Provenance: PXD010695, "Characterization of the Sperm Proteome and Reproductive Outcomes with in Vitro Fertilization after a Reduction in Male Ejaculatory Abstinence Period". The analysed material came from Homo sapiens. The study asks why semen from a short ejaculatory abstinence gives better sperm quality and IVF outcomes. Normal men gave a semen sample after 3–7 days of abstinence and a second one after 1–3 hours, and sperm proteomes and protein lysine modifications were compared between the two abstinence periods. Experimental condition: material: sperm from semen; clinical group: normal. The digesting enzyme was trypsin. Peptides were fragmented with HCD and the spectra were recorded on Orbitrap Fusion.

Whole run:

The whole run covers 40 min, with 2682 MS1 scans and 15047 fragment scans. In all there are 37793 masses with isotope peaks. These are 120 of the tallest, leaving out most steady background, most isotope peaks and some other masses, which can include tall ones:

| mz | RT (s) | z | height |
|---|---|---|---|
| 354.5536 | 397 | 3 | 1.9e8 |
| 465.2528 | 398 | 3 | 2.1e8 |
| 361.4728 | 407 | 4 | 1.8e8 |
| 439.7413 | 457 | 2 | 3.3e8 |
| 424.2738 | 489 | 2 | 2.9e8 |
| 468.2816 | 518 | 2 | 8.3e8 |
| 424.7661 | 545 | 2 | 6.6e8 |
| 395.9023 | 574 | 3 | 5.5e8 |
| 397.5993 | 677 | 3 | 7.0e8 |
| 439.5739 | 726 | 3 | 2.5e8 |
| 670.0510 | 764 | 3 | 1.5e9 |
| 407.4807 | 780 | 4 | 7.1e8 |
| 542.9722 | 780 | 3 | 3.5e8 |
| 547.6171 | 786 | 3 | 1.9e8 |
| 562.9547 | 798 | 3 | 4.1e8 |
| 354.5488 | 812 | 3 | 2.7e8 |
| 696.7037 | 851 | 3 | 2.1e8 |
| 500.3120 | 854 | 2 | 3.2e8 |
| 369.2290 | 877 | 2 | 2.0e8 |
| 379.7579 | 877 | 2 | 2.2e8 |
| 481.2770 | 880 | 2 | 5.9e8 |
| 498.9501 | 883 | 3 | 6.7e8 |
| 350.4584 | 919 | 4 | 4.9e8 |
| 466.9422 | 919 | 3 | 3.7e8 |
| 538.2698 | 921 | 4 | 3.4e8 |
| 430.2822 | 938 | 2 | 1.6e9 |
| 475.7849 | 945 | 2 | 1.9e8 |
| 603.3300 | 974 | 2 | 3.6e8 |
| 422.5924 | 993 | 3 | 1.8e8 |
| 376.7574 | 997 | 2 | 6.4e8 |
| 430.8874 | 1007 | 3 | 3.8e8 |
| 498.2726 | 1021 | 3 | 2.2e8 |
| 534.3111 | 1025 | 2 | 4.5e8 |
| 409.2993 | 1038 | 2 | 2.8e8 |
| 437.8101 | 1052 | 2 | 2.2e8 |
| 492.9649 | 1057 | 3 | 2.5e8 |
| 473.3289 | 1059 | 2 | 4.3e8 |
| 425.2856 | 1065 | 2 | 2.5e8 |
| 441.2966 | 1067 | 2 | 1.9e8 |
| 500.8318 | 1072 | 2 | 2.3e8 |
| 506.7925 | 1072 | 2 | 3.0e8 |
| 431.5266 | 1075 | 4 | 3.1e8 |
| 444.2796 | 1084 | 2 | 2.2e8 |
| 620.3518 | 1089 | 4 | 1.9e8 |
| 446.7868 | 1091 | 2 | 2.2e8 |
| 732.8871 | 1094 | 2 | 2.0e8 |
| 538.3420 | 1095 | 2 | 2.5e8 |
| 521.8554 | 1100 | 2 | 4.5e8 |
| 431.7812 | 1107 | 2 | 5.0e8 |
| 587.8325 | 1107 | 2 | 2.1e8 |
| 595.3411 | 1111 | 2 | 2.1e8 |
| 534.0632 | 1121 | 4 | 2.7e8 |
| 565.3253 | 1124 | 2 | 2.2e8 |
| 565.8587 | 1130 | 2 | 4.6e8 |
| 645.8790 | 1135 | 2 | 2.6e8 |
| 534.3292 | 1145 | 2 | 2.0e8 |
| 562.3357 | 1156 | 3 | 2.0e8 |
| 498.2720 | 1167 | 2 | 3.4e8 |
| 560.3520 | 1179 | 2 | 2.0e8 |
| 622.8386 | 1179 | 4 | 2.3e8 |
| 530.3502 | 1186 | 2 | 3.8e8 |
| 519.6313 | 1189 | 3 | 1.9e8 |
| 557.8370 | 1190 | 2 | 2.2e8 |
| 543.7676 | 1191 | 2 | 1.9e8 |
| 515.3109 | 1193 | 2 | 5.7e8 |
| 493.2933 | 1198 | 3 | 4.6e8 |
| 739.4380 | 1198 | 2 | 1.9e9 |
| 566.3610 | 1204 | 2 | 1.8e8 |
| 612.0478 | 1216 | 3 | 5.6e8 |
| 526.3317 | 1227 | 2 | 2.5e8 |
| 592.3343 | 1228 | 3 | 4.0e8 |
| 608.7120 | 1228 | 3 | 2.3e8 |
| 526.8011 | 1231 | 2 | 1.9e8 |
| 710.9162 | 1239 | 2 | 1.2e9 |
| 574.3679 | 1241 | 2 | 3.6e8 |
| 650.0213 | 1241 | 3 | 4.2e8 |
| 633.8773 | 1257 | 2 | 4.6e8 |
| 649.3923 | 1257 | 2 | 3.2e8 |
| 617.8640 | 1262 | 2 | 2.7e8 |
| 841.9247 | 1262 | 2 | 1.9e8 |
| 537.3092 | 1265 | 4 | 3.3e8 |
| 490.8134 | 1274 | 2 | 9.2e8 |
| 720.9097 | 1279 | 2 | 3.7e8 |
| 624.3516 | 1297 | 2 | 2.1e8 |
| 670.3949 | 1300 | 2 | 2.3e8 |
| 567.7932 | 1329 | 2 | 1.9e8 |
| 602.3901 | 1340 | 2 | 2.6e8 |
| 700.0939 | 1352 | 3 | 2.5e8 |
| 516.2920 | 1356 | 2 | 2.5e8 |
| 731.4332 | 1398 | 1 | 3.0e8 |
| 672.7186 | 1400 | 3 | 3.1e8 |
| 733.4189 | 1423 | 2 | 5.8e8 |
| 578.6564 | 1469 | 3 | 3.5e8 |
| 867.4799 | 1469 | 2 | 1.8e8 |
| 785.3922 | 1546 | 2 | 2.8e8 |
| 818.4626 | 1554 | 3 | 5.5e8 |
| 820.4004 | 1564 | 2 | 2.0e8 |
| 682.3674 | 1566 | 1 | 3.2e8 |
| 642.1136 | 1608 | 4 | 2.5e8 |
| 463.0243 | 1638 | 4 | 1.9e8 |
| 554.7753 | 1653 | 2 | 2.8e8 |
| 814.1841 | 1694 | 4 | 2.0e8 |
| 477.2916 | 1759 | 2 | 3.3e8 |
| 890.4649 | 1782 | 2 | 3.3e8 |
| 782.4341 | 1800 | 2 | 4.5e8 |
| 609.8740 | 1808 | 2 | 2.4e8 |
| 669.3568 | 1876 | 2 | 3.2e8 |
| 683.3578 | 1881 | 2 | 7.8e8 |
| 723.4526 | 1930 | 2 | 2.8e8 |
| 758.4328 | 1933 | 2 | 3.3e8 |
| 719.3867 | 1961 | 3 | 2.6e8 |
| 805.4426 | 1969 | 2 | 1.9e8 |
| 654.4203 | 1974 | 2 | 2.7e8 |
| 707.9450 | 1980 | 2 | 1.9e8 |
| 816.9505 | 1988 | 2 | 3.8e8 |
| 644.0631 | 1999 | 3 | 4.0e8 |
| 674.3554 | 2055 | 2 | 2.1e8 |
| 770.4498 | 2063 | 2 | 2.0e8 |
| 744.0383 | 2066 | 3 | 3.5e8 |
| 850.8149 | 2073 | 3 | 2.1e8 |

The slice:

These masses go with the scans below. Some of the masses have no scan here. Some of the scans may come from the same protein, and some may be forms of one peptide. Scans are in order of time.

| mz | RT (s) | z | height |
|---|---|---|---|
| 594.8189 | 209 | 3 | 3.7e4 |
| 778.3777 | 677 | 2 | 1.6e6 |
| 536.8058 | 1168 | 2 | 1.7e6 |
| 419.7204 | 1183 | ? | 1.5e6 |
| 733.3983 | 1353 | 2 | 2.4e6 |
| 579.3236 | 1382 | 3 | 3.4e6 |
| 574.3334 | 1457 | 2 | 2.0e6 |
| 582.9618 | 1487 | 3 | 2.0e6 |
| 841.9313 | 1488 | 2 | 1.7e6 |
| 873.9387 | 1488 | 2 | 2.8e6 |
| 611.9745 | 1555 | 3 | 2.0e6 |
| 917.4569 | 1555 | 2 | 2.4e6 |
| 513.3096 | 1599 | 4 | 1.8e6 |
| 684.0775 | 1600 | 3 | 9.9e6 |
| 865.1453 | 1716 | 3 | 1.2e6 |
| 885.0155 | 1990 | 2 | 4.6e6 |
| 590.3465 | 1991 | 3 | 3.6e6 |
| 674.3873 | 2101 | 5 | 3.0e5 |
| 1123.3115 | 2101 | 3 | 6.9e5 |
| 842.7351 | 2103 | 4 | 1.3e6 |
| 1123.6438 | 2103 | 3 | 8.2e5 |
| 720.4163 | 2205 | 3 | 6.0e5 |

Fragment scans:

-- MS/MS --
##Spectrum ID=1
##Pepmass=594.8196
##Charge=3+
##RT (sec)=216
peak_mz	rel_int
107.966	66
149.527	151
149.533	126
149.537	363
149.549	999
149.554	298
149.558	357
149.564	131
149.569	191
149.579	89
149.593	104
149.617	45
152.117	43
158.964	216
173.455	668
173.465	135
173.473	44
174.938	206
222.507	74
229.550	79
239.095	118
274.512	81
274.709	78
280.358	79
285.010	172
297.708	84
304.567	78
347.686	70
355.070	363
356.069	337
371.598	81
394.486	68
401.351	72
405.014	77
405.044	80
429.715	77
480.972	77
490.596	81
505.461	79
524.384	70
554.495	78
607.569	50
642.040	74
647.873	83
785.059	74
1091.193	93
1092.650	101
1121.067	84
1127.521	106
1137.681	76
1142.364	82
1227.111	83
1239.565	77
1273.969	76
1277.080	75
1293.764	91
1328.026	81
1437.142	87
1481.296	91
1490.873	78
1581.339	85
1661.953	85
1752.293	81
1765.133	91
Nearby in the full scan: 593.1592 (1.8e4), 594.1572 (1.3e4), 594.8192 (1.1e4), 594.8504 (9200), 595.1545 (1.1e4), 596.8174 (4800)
Fragment matches: nothing assigned
What it could be: not identified

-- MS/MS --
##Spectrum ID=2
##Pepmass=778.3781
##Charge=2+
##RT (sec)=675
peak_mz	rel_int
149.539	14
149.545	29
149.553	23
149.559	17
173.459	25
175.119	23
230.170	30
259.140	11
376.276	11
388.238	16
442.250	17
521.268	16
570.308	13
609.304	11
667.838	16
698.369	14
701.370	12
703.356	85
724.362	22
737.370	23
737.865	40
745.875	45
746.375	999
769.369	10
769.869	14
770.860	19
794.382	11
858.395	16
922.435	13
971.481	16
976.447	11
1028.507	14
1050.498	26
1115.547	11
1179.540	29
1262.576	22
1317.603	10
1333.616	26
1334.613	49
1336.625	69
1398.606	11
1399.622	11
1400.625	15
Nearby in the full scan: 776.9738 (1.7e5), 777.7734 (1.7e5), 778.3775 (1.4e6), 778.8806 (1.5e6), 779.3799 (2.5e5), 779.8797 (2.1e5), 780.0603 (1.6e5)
Fragment matches: 175.119 = y1; 521.268 = y5; 794.382 = y7; 922.435 = y8; 1050.498 = y9; 1179.540 = b8; 259.140 = y2-17; 442.250 = b2-64; 570.308 = b3-64; 698.369 = b4-64; 858.395 = b5-64; 971.481 = b6-64; 1028.507 = b7-64; 1262.576 = b9-18; 746.375 = p-64^2; 769.369 = p-18^2; 230.170 = intact tag; 769.869 = p-18^2 13C
What it could be:
1. (tmt)-M(ox)EQQC(cam)IGSTTR	0.90

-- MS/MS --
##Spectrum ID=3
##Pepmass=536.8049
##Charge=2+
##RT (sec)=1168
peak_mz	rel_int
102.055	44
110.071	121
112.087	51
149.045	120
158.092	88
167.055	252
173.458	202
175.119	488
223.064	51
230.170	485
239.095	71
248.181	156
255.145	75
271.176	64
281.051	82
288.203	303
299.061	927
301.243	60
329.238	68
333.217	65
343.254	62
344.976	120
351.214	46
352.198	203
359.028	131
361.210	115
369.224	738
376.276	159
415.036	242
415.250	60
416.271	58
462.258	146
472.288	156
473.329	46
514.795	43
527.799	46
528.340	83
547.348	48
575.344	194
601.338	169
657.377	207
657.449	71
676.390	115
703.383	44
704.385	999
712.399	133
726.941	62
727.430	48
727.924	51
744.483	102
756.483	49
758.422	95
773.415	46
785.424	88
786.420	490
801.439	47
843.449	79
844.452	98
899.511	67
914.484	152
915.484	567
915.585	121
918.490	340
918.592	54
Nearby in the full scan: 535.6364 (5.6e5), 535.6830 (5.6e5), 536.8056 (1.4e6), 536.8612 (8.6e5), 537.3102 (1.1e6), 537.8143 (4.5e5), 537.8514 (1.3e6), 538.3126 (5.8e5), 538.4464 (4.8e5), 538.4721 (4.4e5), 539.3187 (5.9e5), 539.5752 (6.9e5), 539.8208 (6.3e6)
Fragment matches: 175.119 = y1; 369.224 = y3; 712.399 = y6; 361.210 = b1; 462.258 = b2; 575.344 = b3; 704.385 = b4; 801.439 = b5; 158.092 = y1-17; 255.145 = y2-17; 351.214 = y3-18; 352.198 = y3-17; 333.217 = a1; 547.348 = a3; 676.390 = a4; 527.799 = p-18^2; 102.055 = immonium E; 112.087 = immonium R-17; 230.170 = intact tag
What it could be:
1. (tmt)-MTIEPPR	0.99

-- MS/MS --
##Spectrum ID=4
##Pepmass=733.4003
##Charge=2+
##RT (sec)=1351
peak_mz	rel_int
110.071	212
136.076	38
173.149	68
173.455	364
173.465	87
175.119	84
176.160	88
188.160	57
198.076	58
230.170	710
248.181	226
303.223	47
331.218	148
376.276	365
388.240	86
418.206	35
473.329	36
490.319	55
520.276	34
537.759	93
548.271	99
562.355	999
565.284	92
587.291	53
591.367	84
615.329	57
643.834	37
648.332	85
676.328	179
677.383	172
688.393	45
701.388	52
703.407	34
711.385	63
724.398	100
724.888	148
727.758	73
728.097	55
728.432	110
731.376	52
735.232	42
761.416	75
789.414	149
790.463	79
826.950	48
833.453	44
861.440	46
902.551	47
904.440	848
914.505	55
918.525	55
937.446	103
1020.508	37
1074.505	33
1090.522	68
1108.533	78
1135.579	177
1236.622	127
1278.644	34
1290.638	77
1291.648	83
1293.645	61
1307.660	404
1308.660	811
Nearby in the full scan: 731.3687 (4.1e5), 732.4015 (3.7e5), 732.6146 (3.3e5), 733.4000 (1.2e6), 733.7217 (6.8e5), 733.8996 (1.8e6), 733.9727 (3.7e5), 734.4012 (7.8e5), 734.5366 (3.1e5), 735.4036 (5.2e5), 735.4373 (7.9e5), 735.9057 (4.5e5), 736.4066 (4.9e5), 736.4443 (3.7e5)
Fragment matches: 376.276 = y1; 562.355 = y2; 677.383 = y3; 790.463 = y4; 918.525 = y5; 1135.579 = y7; 331.218 = b1; 388.240 = b2; 548.271 = b3; 676.328 = b4; 789.414 = b5; 904.440 = b6; 1090.522 = b7; 303.223 = a1; 520.276 = a3; 648.332 = a4; 761.416 = a5; 724.398 = p-18^2; 724.888 = p-17^2; 230.170 = intact tag
What it could be:
1. (tmt)-TGC(cam)QIDWK(tmt)	0.99

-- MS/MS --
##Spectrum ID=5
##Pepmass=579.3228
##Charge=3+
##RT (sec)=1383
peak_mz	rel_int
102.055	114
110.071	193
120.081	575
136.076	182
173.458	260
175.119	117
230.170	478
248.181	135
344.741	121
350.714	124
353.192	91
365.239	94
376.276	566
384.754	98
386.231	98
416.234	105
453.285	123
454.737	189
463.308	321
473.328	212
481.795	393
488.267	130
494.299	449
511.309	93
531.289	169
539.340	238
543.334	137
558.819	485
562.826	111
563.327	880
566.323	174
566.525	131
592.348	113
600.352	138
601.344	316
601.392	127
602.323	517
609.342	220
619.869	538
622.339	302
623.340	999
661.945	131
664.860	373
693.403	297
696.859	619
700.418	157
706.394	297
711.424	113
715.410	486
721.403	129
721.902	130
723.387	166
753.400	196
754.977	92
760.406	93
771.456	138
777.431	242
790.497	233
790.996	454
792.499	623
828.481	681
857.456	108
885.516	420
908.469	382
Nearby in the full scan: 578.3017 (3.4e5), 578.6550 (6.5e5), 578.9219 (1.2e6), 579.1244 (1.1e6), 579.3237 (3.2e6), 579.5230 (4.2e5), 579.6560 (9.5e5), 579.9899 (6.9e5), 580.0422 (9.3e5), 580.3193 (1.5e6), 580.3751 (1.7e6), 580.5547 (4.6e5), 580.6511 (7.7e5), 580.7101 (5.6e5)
Fragment matches: 175.119 = y1; 531.289 = y4; 602.323 = y5; 715.410 = y6; 885.516 = y8; 622.339 = b3; 723.387 = b4; 908.469 = b6; 102.055 = immonium E; 136.076 = immonium Y; 230.170 = intact tag
What it could be:
1. (tmt)-TYQTQGLLAQEVR	0.99

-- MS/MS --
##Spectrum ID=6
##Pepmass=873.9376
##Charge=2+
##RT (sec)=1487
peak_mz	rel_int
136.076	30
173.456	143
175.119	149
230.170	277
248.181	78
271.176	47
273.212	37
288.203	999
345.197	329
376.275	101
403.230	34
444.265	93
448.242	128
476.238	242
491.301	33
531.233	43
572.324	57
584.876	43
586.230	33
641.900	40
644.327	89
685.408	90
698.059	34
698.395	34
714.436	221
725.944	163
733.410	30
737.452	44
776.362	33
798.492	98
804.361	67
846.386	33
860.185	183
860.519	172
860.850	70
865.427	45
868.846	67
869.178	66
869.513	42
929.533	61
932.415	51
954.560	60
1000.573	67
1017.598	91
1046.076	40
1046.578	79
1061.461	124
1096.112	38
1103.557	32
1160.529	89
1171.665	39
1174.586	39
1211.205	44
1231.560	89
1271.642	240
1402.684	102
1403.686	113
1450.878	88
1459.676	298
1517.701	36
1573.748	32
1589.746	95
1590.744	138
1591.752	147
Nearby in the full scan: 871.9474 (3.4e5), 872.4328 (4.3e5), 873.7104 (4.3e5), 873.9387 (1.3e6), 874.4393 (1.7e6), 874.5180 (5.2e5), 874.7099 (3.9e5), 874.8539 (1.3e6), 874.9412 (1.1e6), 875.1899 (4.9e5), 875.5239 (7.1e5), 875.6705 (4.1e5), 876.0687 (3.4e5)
Fragment matches: 175.119 = y1; 288.203 = y2; 403.230 = y3; 1103.557 = y9; 1174.586 = y10; 1271.642 = y11; 1402.684 = y12; 345.197 = b1; 476.238 = b2; 644.327 = b4; 804.361 = b5; 932.415 = b6; 1061.461 = b7; 1160.529 = b8; 1231.560 = b9; 1459.676 = b11; 271.176 = y2-17; 448.242 = a2; 776.362 = a5; 865.427 = p-17^2; 586.230 = internal PAC(cam)QE; 230.170 = intact tag; 1403.686 = y12 13C
What it could be:
1. (tmt)-DMPAC(cam)QEVALDIR	0.99

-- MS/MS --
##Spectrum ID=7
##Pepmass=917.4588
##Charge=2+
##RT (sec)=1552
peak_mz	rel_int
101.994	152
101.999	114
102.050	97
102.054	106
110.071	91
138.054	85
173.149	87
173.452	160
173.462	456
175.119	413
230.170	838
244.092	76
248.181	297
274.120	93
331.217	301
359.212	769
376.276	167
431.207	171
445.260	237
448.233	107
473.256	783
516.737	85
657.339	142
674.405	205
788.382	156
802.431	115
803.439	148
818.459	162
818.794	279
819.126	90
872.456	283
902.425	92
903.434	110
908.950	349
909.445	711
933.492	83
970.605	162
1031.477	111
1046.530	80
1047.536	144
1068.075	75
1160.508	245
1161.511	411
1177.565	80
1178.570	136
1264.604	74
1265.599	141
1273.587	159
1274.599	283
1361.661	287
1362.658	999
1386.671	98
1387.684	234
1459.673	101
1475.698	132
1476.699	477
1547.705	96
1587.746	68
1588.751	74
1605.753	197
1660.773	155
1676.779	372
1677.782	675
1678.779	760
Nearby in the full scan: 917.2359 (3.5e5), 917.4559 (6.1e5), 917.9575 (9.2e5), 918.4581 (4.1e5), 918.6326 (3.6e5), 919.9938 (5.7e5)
Fragment matches: 175.119 = y1; 448.233 = y3; 674.405 = y5; 803.439 = y6; 1046.530 = y8; 1177.565 = y9; 1264.604 = y10; 1361.661 = y11; 1475.698 = y12; 359.212 = b1; 473.256 = b2; 657.339 = b4; 788.382 = b5; 902.425 = b6; 1031.477 = b7; 1160.508 = b8; 1273.587 = b9; 1386.671 = b10; 431.207 = y3-17; 331.217 = a1; 445.260 = a2; 908.950 = p-17^2; 102.054 = immonium E; 230.170 = intact tag; 909.445 = p-17^2 13C
What it could be:
1. (tmt)-ENPSMNEELIC(cam)LR	0.99

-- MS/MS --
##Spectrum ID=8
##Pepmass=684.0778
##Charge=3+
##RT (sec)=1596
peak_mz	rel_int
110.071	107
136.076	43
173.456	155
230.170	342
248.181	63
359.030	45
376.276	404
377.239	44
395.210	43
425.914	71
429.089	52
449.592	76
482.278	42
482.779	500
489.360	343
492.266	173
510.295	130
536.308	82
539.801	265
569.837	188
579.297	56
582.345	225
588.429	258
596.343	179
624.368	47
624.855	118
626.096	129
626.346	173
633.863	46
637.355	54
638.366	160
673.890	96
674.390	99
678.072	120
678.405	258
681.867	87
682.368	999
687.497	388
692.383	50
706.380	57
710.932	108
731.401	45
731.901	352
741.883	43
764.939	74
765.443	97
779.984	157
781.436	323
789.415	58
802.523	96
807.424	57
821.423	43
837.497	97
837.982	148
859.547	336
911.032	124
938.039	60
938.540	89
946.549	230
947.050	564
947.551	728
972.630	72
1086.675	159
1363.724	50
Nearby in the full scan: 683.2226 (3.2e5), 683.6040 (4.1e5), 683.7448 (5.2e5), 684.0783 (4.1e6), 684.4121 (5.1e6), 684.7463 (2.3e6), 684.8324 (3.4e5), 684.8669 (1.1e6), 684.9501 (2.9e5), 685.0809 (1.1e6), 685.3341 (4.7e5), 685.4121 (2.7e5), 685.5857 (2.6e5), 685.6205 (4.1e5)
Fragment matches: 376.276 = y1; 489.360 = y2; 588.429 = y3; 687.497 = y4; 802.523 = y5; 859.547 = y6; 972.630 = y7; 1086.675 = y8; 779.984 = y10^2; 837.497 = y11^2; 377.239 = b1; 492.266 = b2; 482.779 = b4^2; 539.801 = b5^2; 596.343 = b6^2; 624.855 = b7^2; 1363.724 = b8; 682.368 = b8^2; 731.901 = b9^2; 781.436 = b10^2; 837.982 = b11^2; 946.549 = b4-18; 678.072 = p-18^3; 678.405 = p-17^3; 230.170 = intact tag
What it could be:
1. (tmt)-FDK(tmt)DNIGDVVIK(tmt)	0.99

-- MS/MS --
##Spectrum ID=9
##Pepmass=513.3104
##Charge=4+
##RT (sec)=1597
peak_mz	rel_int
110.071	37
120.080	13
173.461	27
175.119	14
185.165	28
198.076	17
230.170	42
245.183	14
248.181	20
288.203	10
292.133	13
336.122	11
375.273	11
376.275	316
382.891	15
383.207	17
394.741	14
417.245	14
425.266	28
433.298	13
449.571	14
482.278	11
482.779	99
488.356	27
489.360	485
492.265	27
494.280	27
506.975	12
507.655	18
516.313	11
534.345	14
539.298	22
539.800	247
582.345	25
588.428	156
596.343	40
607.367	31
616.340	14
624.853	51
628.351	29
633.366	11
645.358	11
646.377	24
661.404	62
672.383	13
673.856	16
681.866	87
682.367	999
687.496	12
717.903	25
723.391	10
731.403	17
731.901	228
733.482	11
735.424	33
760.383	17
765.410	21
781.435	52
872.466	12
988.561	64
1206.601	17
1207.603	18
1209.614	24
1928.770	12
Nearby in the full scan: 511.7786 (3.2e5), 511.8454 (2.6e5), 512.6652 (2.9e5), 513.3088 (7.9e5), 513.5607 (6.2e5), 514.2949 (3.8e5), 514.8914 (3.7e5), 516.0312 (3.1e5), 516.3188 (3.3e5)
Same neutral mass as scan 8, in a different charge state and at about the same time. Shared peaks include scan 8's b7^2, b8^2, b9^2, b10^2, y1, y2, y3 and y4.
Fragment matches: 376.275 = y1; 489.360 = y2; 245.183 = y2^2; 588.428 = y3; 687.496 = y4; 492.265 = b2; 425.266 = b3^2; 482.779 = b4^2; 539.800 = b5^2; 596.343 = b6^2; 624.853 = b7^2; 682.367 = b8^2; 731.901 = b9^2; 781.435 = b10^2; 616.340 = b7-17^2; 673.856 = b8-17^2; 723.391 = b9-17^2; 120.080 = immonium F; 230.170 = intact tag
What it could be:
1. (tmt)-FDK(tmt)DNIGDVVIK(tmt)	0.99

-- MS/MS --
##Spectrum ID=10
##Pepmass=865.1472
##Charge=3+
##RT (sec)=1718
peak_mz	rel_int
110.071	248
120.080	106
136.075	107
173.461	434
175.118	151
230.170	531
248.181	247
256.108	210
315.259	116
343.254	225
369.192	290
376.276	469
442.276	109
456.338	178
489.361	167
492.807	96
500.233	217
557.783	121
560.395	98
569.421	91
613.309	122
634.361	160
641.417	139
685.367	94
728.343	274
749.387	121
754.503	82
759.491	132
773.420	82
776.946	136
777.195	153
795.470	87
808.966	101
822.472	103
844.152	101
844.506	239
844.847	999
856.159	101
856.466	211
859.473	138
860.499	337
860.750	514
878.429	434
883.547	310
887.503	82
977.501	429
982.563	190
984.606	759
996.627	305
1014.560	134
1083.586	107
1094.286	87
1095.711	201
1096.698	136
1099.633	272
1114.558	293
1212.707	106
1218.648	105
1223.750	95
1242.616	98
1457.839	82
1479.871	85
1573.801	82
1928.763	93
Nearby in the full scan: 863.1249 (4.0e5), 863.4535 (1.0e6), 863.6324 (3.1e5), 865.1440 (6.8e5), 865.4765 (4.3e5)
Fragment matches: 376.276 = y1; 634.361 = y3; 749.387 = y4; 878.429 = y5; 977.501 = y6; 1114.558 = y7; 557.783 = y7^2; 1242.616 = y8; 343.254 = b1; 456.338 = b2; 641.417 = b4; 754.503 = b5; 883.547 = b6; 996.627 = b7; 1223.750 = b9; 1479.871 = b11; 808.966 = b12^2; 315.259 = a1; 859.473 = p-17^3; 110.071 = immonium H; 230.170 = intact tag
What it could be:
1. (tmt)-ILGQIELVQQQHVEDEEK(tmt)	0.99

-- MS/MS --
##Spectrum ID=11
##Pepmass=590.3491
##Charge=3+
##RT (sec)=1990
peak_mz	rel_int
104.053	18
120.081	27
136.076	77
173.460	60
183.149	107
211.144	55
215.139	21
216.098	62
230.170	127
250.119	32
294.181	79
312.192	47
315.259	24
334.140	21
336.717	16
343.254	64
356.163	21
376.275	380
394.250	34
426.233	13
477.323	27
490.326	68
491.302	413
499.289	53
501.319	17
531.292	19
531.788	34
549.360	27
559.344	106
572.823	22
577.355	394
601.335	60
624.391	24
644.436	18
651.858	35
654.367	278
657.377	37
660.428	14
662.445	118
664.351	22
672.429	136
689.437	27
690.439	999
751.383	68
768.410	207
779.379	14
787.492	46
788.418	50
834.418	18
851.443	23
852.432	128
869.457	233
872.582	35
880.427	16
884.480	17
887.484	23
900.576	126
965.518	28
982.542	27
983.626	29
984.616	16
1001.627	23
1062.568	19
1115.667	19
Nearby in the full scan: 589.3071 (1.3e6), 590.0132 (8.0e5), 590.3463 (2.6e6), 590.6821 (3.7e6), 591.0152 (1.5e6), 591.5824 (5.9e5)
Fragment matches: 376.275 = y1; 491.302 = y2; 654.367 = y3; 768.410 = y4; 869.457 = y5; 982.542 = y6; 343.254 = b1; 490.326 = b2; 577.355 = b3; 690.439 = b4; 787.492 = b5; 900.576 = b6; 1001.627 = b7; 1115.667 = b8; 751.383 = y4-17; 851.443 = y5-18; 852.432 = y5-17; 965.518 = y6-17; 1062.568 = y7-17; 531.292 = y7-18^2; 531.788 = y7-17^2; 559.344 = b3-18; 672.429 = b4-18; 315.259 = a1; 549.360 = a3; 662.445 = a4; 872.582 = a6; 183.149 = internal LP-28; 211.144 = internal LP; 215.139 = internal IT; 216.098 = internal TN; 294.181 = internal PIT-18; 312.192 = internal PIT; 426.233 = internal PITN; 120.081 = immonium F; 136.076 = immonium Y; 230.170 = intact tag
What it could be:
1. (tmt)-IFSLPITNYDK(tmt)	0.99
Probable co-eluting peptide: (tmt)-LADQMVMEFTK(tmt) (3+), giving 477.323 = y2; 624.391 = y3; 657.377 = b4; 788.418 = b5; 884.480 = y5; 887.484 = b6

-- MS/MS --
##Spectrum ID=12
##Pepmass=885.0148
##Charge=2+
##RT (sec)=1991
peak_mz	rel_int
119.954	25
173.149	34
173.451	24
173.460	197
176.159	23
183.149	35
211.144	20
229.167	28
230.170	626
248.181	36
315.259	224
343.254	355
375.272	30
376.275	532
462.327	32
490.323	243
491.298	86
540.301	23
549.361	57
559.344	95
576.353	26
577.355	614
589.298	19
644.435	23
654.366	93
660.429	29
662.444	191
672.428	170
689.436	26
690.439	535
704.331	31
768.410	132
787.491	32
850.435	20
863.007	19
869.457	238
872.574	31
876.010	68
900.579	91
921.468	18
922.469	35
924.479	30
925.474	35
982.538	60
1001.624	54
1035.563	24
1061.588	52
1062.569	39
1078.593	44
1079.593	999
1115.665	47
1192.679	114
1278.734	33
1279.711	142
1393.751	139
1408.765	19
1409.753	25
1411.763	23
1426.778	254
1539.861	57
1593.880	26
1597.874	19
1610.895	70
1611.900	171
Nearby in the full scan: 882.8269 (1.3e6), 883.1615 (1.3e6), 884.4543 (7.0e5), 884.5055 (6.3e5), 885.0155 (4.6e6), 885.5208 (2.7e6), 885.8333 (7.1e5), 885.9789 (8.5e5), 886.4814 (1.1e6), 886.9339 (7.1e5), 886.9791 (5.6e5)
The same neutral mass as scan 11, in a different charge state and at about the same time. Shared peaks include that scan's b7, b8, y1, y2, y3, y4, y5 and y6.
Fragment matches: 376.275 = y1; 491.298 = y2; 654.366 = y3; 768.410 = y4; 869.457 = y5; 982.538 = y6; 1079.593 = y7; 540.301 = y7^2; 1192.679 = y8; 1279.711 = y9; 1426.778 = y10; 343.254 = b1; 490.323 = b2; 577.355 = b3; 690.439 = b4; 787.491 = b5; 900.579 = b6; 1001.624 = b7; 1115.665 = b8; 1278.734 = b9; 1393.751 = b10; 1061.588 = y7-18; 1062.569 = y7-17; 1408.765 = y10-18; 1409.753 = y10-17; 559.344 = b3-18; 672.428 = b4-18; 315.259 = a1; 462.327 = a2; 549.361 = a3; 662.444 = a4; 872.574 = a6; 876.010 = p-18^2; 183.149 = internal LP-28; 211.144 = internal LP; 589.298 = internal PITNY; 230.170 = intact tag
What it could be:
1. (tmt)-IFSLPITNYDK(tmt)	0.99

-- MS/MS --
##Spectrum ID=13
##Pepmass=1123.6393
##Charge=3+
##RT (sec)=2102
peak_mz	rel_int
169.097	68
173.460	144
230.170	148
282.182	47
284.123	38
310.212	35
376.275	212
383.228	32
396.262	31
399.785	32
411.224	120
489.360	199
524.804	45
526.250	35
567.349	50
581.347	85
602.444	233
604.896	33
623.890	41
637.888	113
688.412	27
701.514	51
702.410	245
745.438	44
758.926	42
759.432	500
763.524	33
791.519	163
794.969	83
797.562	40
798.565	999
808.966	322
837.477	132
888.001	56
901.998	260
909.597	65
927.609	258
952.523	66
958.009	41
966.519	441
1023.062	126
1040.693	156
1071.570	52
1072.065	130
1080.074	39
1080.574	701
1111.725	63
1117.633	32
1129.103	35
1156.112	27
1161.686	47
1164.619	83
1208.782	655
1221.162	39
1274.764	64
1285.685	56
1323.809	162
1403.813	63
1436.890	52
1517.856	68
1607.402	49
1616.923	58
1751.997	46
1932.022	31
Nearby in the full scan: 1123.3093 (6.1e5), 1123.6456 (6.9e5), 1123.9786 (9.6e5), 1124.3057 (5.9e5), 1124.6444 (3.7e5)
Fragment matches: 376.275 = y1; 489.360 = y2; 602.444 = y3; 701.514 = y4; 798.565 = y5; 399.785 = y5^2; 927.609 = y6; 1040.693 = y7; 1111.725 = y8; 1208.782 = y9; 604.896 = y9^2; 1323.809 = y10; 1436.890 = y11; 1751.997 = y14; 791.519 = b3; 396.262 = b3^2; 524.804 = b5^2; 1161.686 = b6; 581.347 = b6^2; 1274.764 = b7; 637.888 = b7^2; 1403.813 = b8; 702.410 = b8^2; 1517.856 = b9; 759.432 = b9^2; 1616.923 = b10; 808.966 = b10^2; 837.477 = b11^2; 901.998 = b12^2; 1932.022 = b13; 966.519 = b13^2; 1023.062 = b14^2; 1080.574 = b15^2; 1129.103 = b16^2; 1164.619 = b17^2; 1221.162 = b18^2; 1285.685 = b19^2; 909.597 = y6-18; 958.009 = b13-17^2; 1071.570 = b15-18^2; 1072.065 = b15-17^2; 1156.112 = b17-17^2; 763.524 = a3; 1117.633 = p-17^3; 169.097 = internal PA; 282.182 = internal PAL; 284.123 = internal DPA; 310.212 = internal PVL; 411.224 = internal PALE; 230.170 = intact tag
What it could be:
1. (tmt)-FGK(tmt)PC(cam)LLENVGEELDPALEPVLLK(tmt) isolated at M+1	0.99

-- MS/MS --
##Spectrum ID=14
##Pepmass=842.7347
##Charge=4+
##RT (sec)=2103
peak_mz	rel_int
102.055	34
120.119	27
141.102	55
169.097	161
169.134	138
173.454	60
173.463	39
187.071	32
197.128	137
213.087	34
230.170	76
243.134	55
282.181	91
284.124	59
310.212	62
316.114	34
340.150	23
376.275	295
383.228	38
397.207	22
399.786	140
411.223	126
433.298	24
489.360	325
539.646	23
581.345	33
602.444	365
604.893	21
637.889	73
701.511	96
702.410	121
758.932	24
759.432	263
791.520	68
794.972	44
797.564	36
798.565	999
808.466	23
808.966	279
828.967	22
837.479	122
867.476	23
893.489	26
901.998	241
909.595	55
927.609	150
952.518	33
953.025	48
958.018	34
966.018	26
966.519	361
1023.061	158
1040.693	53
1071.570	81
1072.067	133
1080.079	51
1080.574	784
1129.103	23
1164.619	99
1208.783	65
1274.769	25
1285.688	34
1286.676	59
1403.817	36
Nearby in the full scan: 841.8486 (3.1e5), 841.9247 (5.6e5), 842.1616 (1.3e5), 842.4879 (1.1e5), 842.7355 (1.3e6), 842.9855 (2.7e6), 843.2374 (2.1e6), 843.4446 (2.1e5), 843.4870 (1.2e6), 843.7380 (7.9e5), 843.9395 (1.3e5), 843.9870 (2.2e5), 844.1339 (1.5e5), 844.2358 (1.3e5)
Fragment matches: 376.275 = y1; 489.360 = y2; 602.444 = y3; 701.511 = y4; 798.565 = y5; 399.786 = y5^2; 927.609 = y6; 1040.693 = y7; 1208.783 = y9; 604.893 = y9^2; 791.520 = b3; 581.345 = b6^2; 1274.769 = b7; 637.889 = b7^2; 1403.817 = b8; 702.410 = b8^2; 759.432 = b9^2; 808.966 = b10^2; 837.479 = b11^2; 901.998 = b12^2; 966.519 = b13^2; 1023.061 = b14^2; 1080.574 = b15^2; 1129.103 = b16^2; 1164.619 = b17^2; 1285.688 = b19^2; 909.595 = y6-18; 828.967 = b11-17^2; 893.489 = b12-17^2; 1071.570 = b15-18^2; 1072.067 = b15-17^2; 141.102 = internal PA-28; 169.097 = internal PA; 169.134 = internal PV-28; 187.071 = internal GE; 197.128 = internal PV; 213.087 = internal DP; 243.134 = internal LE; 282.181 = internal PAL; 284.124 = internal DPA; 310.212 = internal PVL; 316.114 = internal GEE; 397.207 = internal LDPA; 411.223 = internal PALE; 102.055 = immonium E; 230.170 = intact tag
What it could be:
1. (tmt)-FGK(tmt)PC(cam)LLENVGEELDPALEPVLLK(tmt)	0.99

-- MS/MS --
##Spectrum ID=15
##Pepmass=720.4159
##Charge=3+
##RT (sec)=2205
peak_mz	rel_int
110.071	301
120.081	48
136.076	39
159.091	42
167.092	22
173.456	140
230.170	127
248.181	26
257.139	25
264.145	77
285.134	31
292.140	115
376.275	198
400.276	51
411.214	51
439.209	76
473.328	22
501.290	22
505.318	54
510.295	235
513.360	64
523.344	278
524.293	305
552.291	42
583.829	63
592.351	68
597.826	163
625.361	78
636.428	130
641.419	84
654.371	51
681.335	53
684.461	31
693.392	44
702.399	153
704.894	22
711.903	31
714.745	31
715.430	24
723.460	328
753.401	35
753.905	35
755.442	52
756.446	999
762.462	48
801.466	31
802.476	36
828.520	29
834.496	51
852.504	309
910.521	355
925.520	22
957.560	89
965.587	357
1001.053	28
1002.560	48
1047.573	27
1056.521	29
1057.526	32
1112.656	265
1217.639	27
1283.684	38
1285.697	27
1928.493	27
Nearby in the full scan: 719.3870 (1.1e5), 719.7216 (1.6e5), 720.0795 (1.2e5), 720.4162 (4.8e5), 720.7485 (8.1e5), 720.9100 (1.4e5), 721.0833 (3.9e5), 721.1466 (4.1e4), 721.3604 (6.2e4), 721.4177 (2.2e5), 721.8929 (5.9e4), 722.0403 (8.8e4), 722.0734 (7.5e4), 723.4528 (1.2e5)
Fragment matches: 376.275 = y1; 523.344 = y2; 636.428 = y3; 723.460 = y4; 852.504 = y5; 965.587 = y6; 1112.656 = y7; 625.361 = y8^2; 702.399 = y10^2; 400.276 = b2; 513.360 = b3; 641.419 = b4; 756.446 = b5; 910.521 = b7; 1047.573 = b8; 524.293 = b8^2; 597.826 = b9^2; 654.371 = b10^2; 834.496 = y5-18; 693.392 = y10-18^2; 753.401 = b12-18^2; 714.745 = p-17^3; 257.139 = internal HF-28; 285.134 = internal HF; 292.140 = internal PGH; 439.209 = internal PGHF; 552.291 = internal PGHFL; 681.335 = internal PGHFLE; 110.071 = immonium H; 120.081 = immonium F; 230.170 = intact tag; 753.905 = b12-18^2 13C
What it could be:
1. (tmt)-GLLQDPGHFLESLFK(tmt)	0.99

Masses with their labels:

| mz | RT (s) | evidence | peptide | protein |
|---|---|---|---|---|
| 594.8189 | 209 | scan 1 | not assigned | - |
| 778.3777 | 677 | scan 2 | (tmt)-M(ox)EQQC(cam)IGSTTR | DNAH1 |
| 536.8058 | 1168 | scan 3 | (tmt)-MTIEPPR | DNAH1 |
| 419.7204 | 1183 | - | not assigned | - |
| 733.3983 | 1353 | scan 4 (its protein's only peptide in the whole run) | (tmt)-TGC(cam)QIDWK(tmt) | NAP1L1 (rests on one peptide) |
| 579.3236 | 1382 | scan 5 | (tmt)-TYQTQGLLAQEVR | DNAH1 |
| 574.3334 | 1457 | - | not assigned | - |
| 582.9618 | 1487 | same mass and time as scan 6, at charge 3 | (tmt)-DMPAC(cam)QEVALDIR | DNAH1 |
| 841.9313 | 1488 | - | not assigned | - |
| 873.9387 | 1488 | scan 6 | (tmt)-DMPAC(cam)QEVALDIR | DNAH1 |
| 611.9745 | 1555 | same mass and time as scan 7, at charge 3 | (tmt)-ENPSMNEELIC(cam)LR | DNAH1 |
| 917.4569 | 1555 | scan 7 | (tmt)-ENPSMNEELIC(cam)LR | DNAH1 |
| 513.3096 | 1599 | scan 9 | (tmt)-FDK(tmt)DNIGDVVIK(tmt) | DNAH1 |
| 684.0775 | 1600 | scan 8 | (tmt)-FDK(tmt)DNIGDVVIK(tmt) | DNAH1 |
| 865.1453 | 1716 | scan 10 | (tmt)-ILGQIELVQQQHVEDEEK(tmt) | DNAH1 |
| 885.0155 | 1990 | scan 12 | (tmt)-IFSLPITNYDK(tmt) | DNAH1 |
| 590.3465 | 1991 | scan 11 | (tmt)-IFSLPITNYDK(tmt) | DNAH1 |
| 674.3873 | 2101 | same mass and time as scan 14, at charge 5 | (tmt)-FGK(tmt)PC(cam)LLENVGEELDPALEPVLLK(tmt) | DNAH1 |
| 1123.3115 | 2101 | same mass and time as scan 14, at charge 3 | (tmt)-FGK(tmt)PC(cam)LLENVGEELDPALEPVLLK(tmt) | DNAH1 |
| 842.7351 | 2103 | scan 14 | (tmt)-FGK(tmt)PC(cam)LLENVGEELDPALEPVLLK(tmt) | DNAH1 |
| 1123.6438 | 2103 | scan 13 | (tmt)-FGK(tmt)PC(cam)LLENVGEELDPALEPVLLK(tmt) isolated at M+1 | DNAH1 |
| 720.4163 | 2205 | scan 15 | (tmt)-GLLQDPGHFLESLFK(tmt) | DNAH1 |

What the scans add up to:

- Scans 2, 3, 5, 6, 7, 8, 9, 10, 11, 12, 13, 14 and 15: 10 peptides of Dynein axonemal heavy chain 1 (DNAH1, Q9P2D7). These scans cover residues 149-159, 768-780, 920-937, 1002-1012, 1073-1085, 1771-1783, 2984-3010, 3273-3296 and 3781-3787 of its 4265 residues.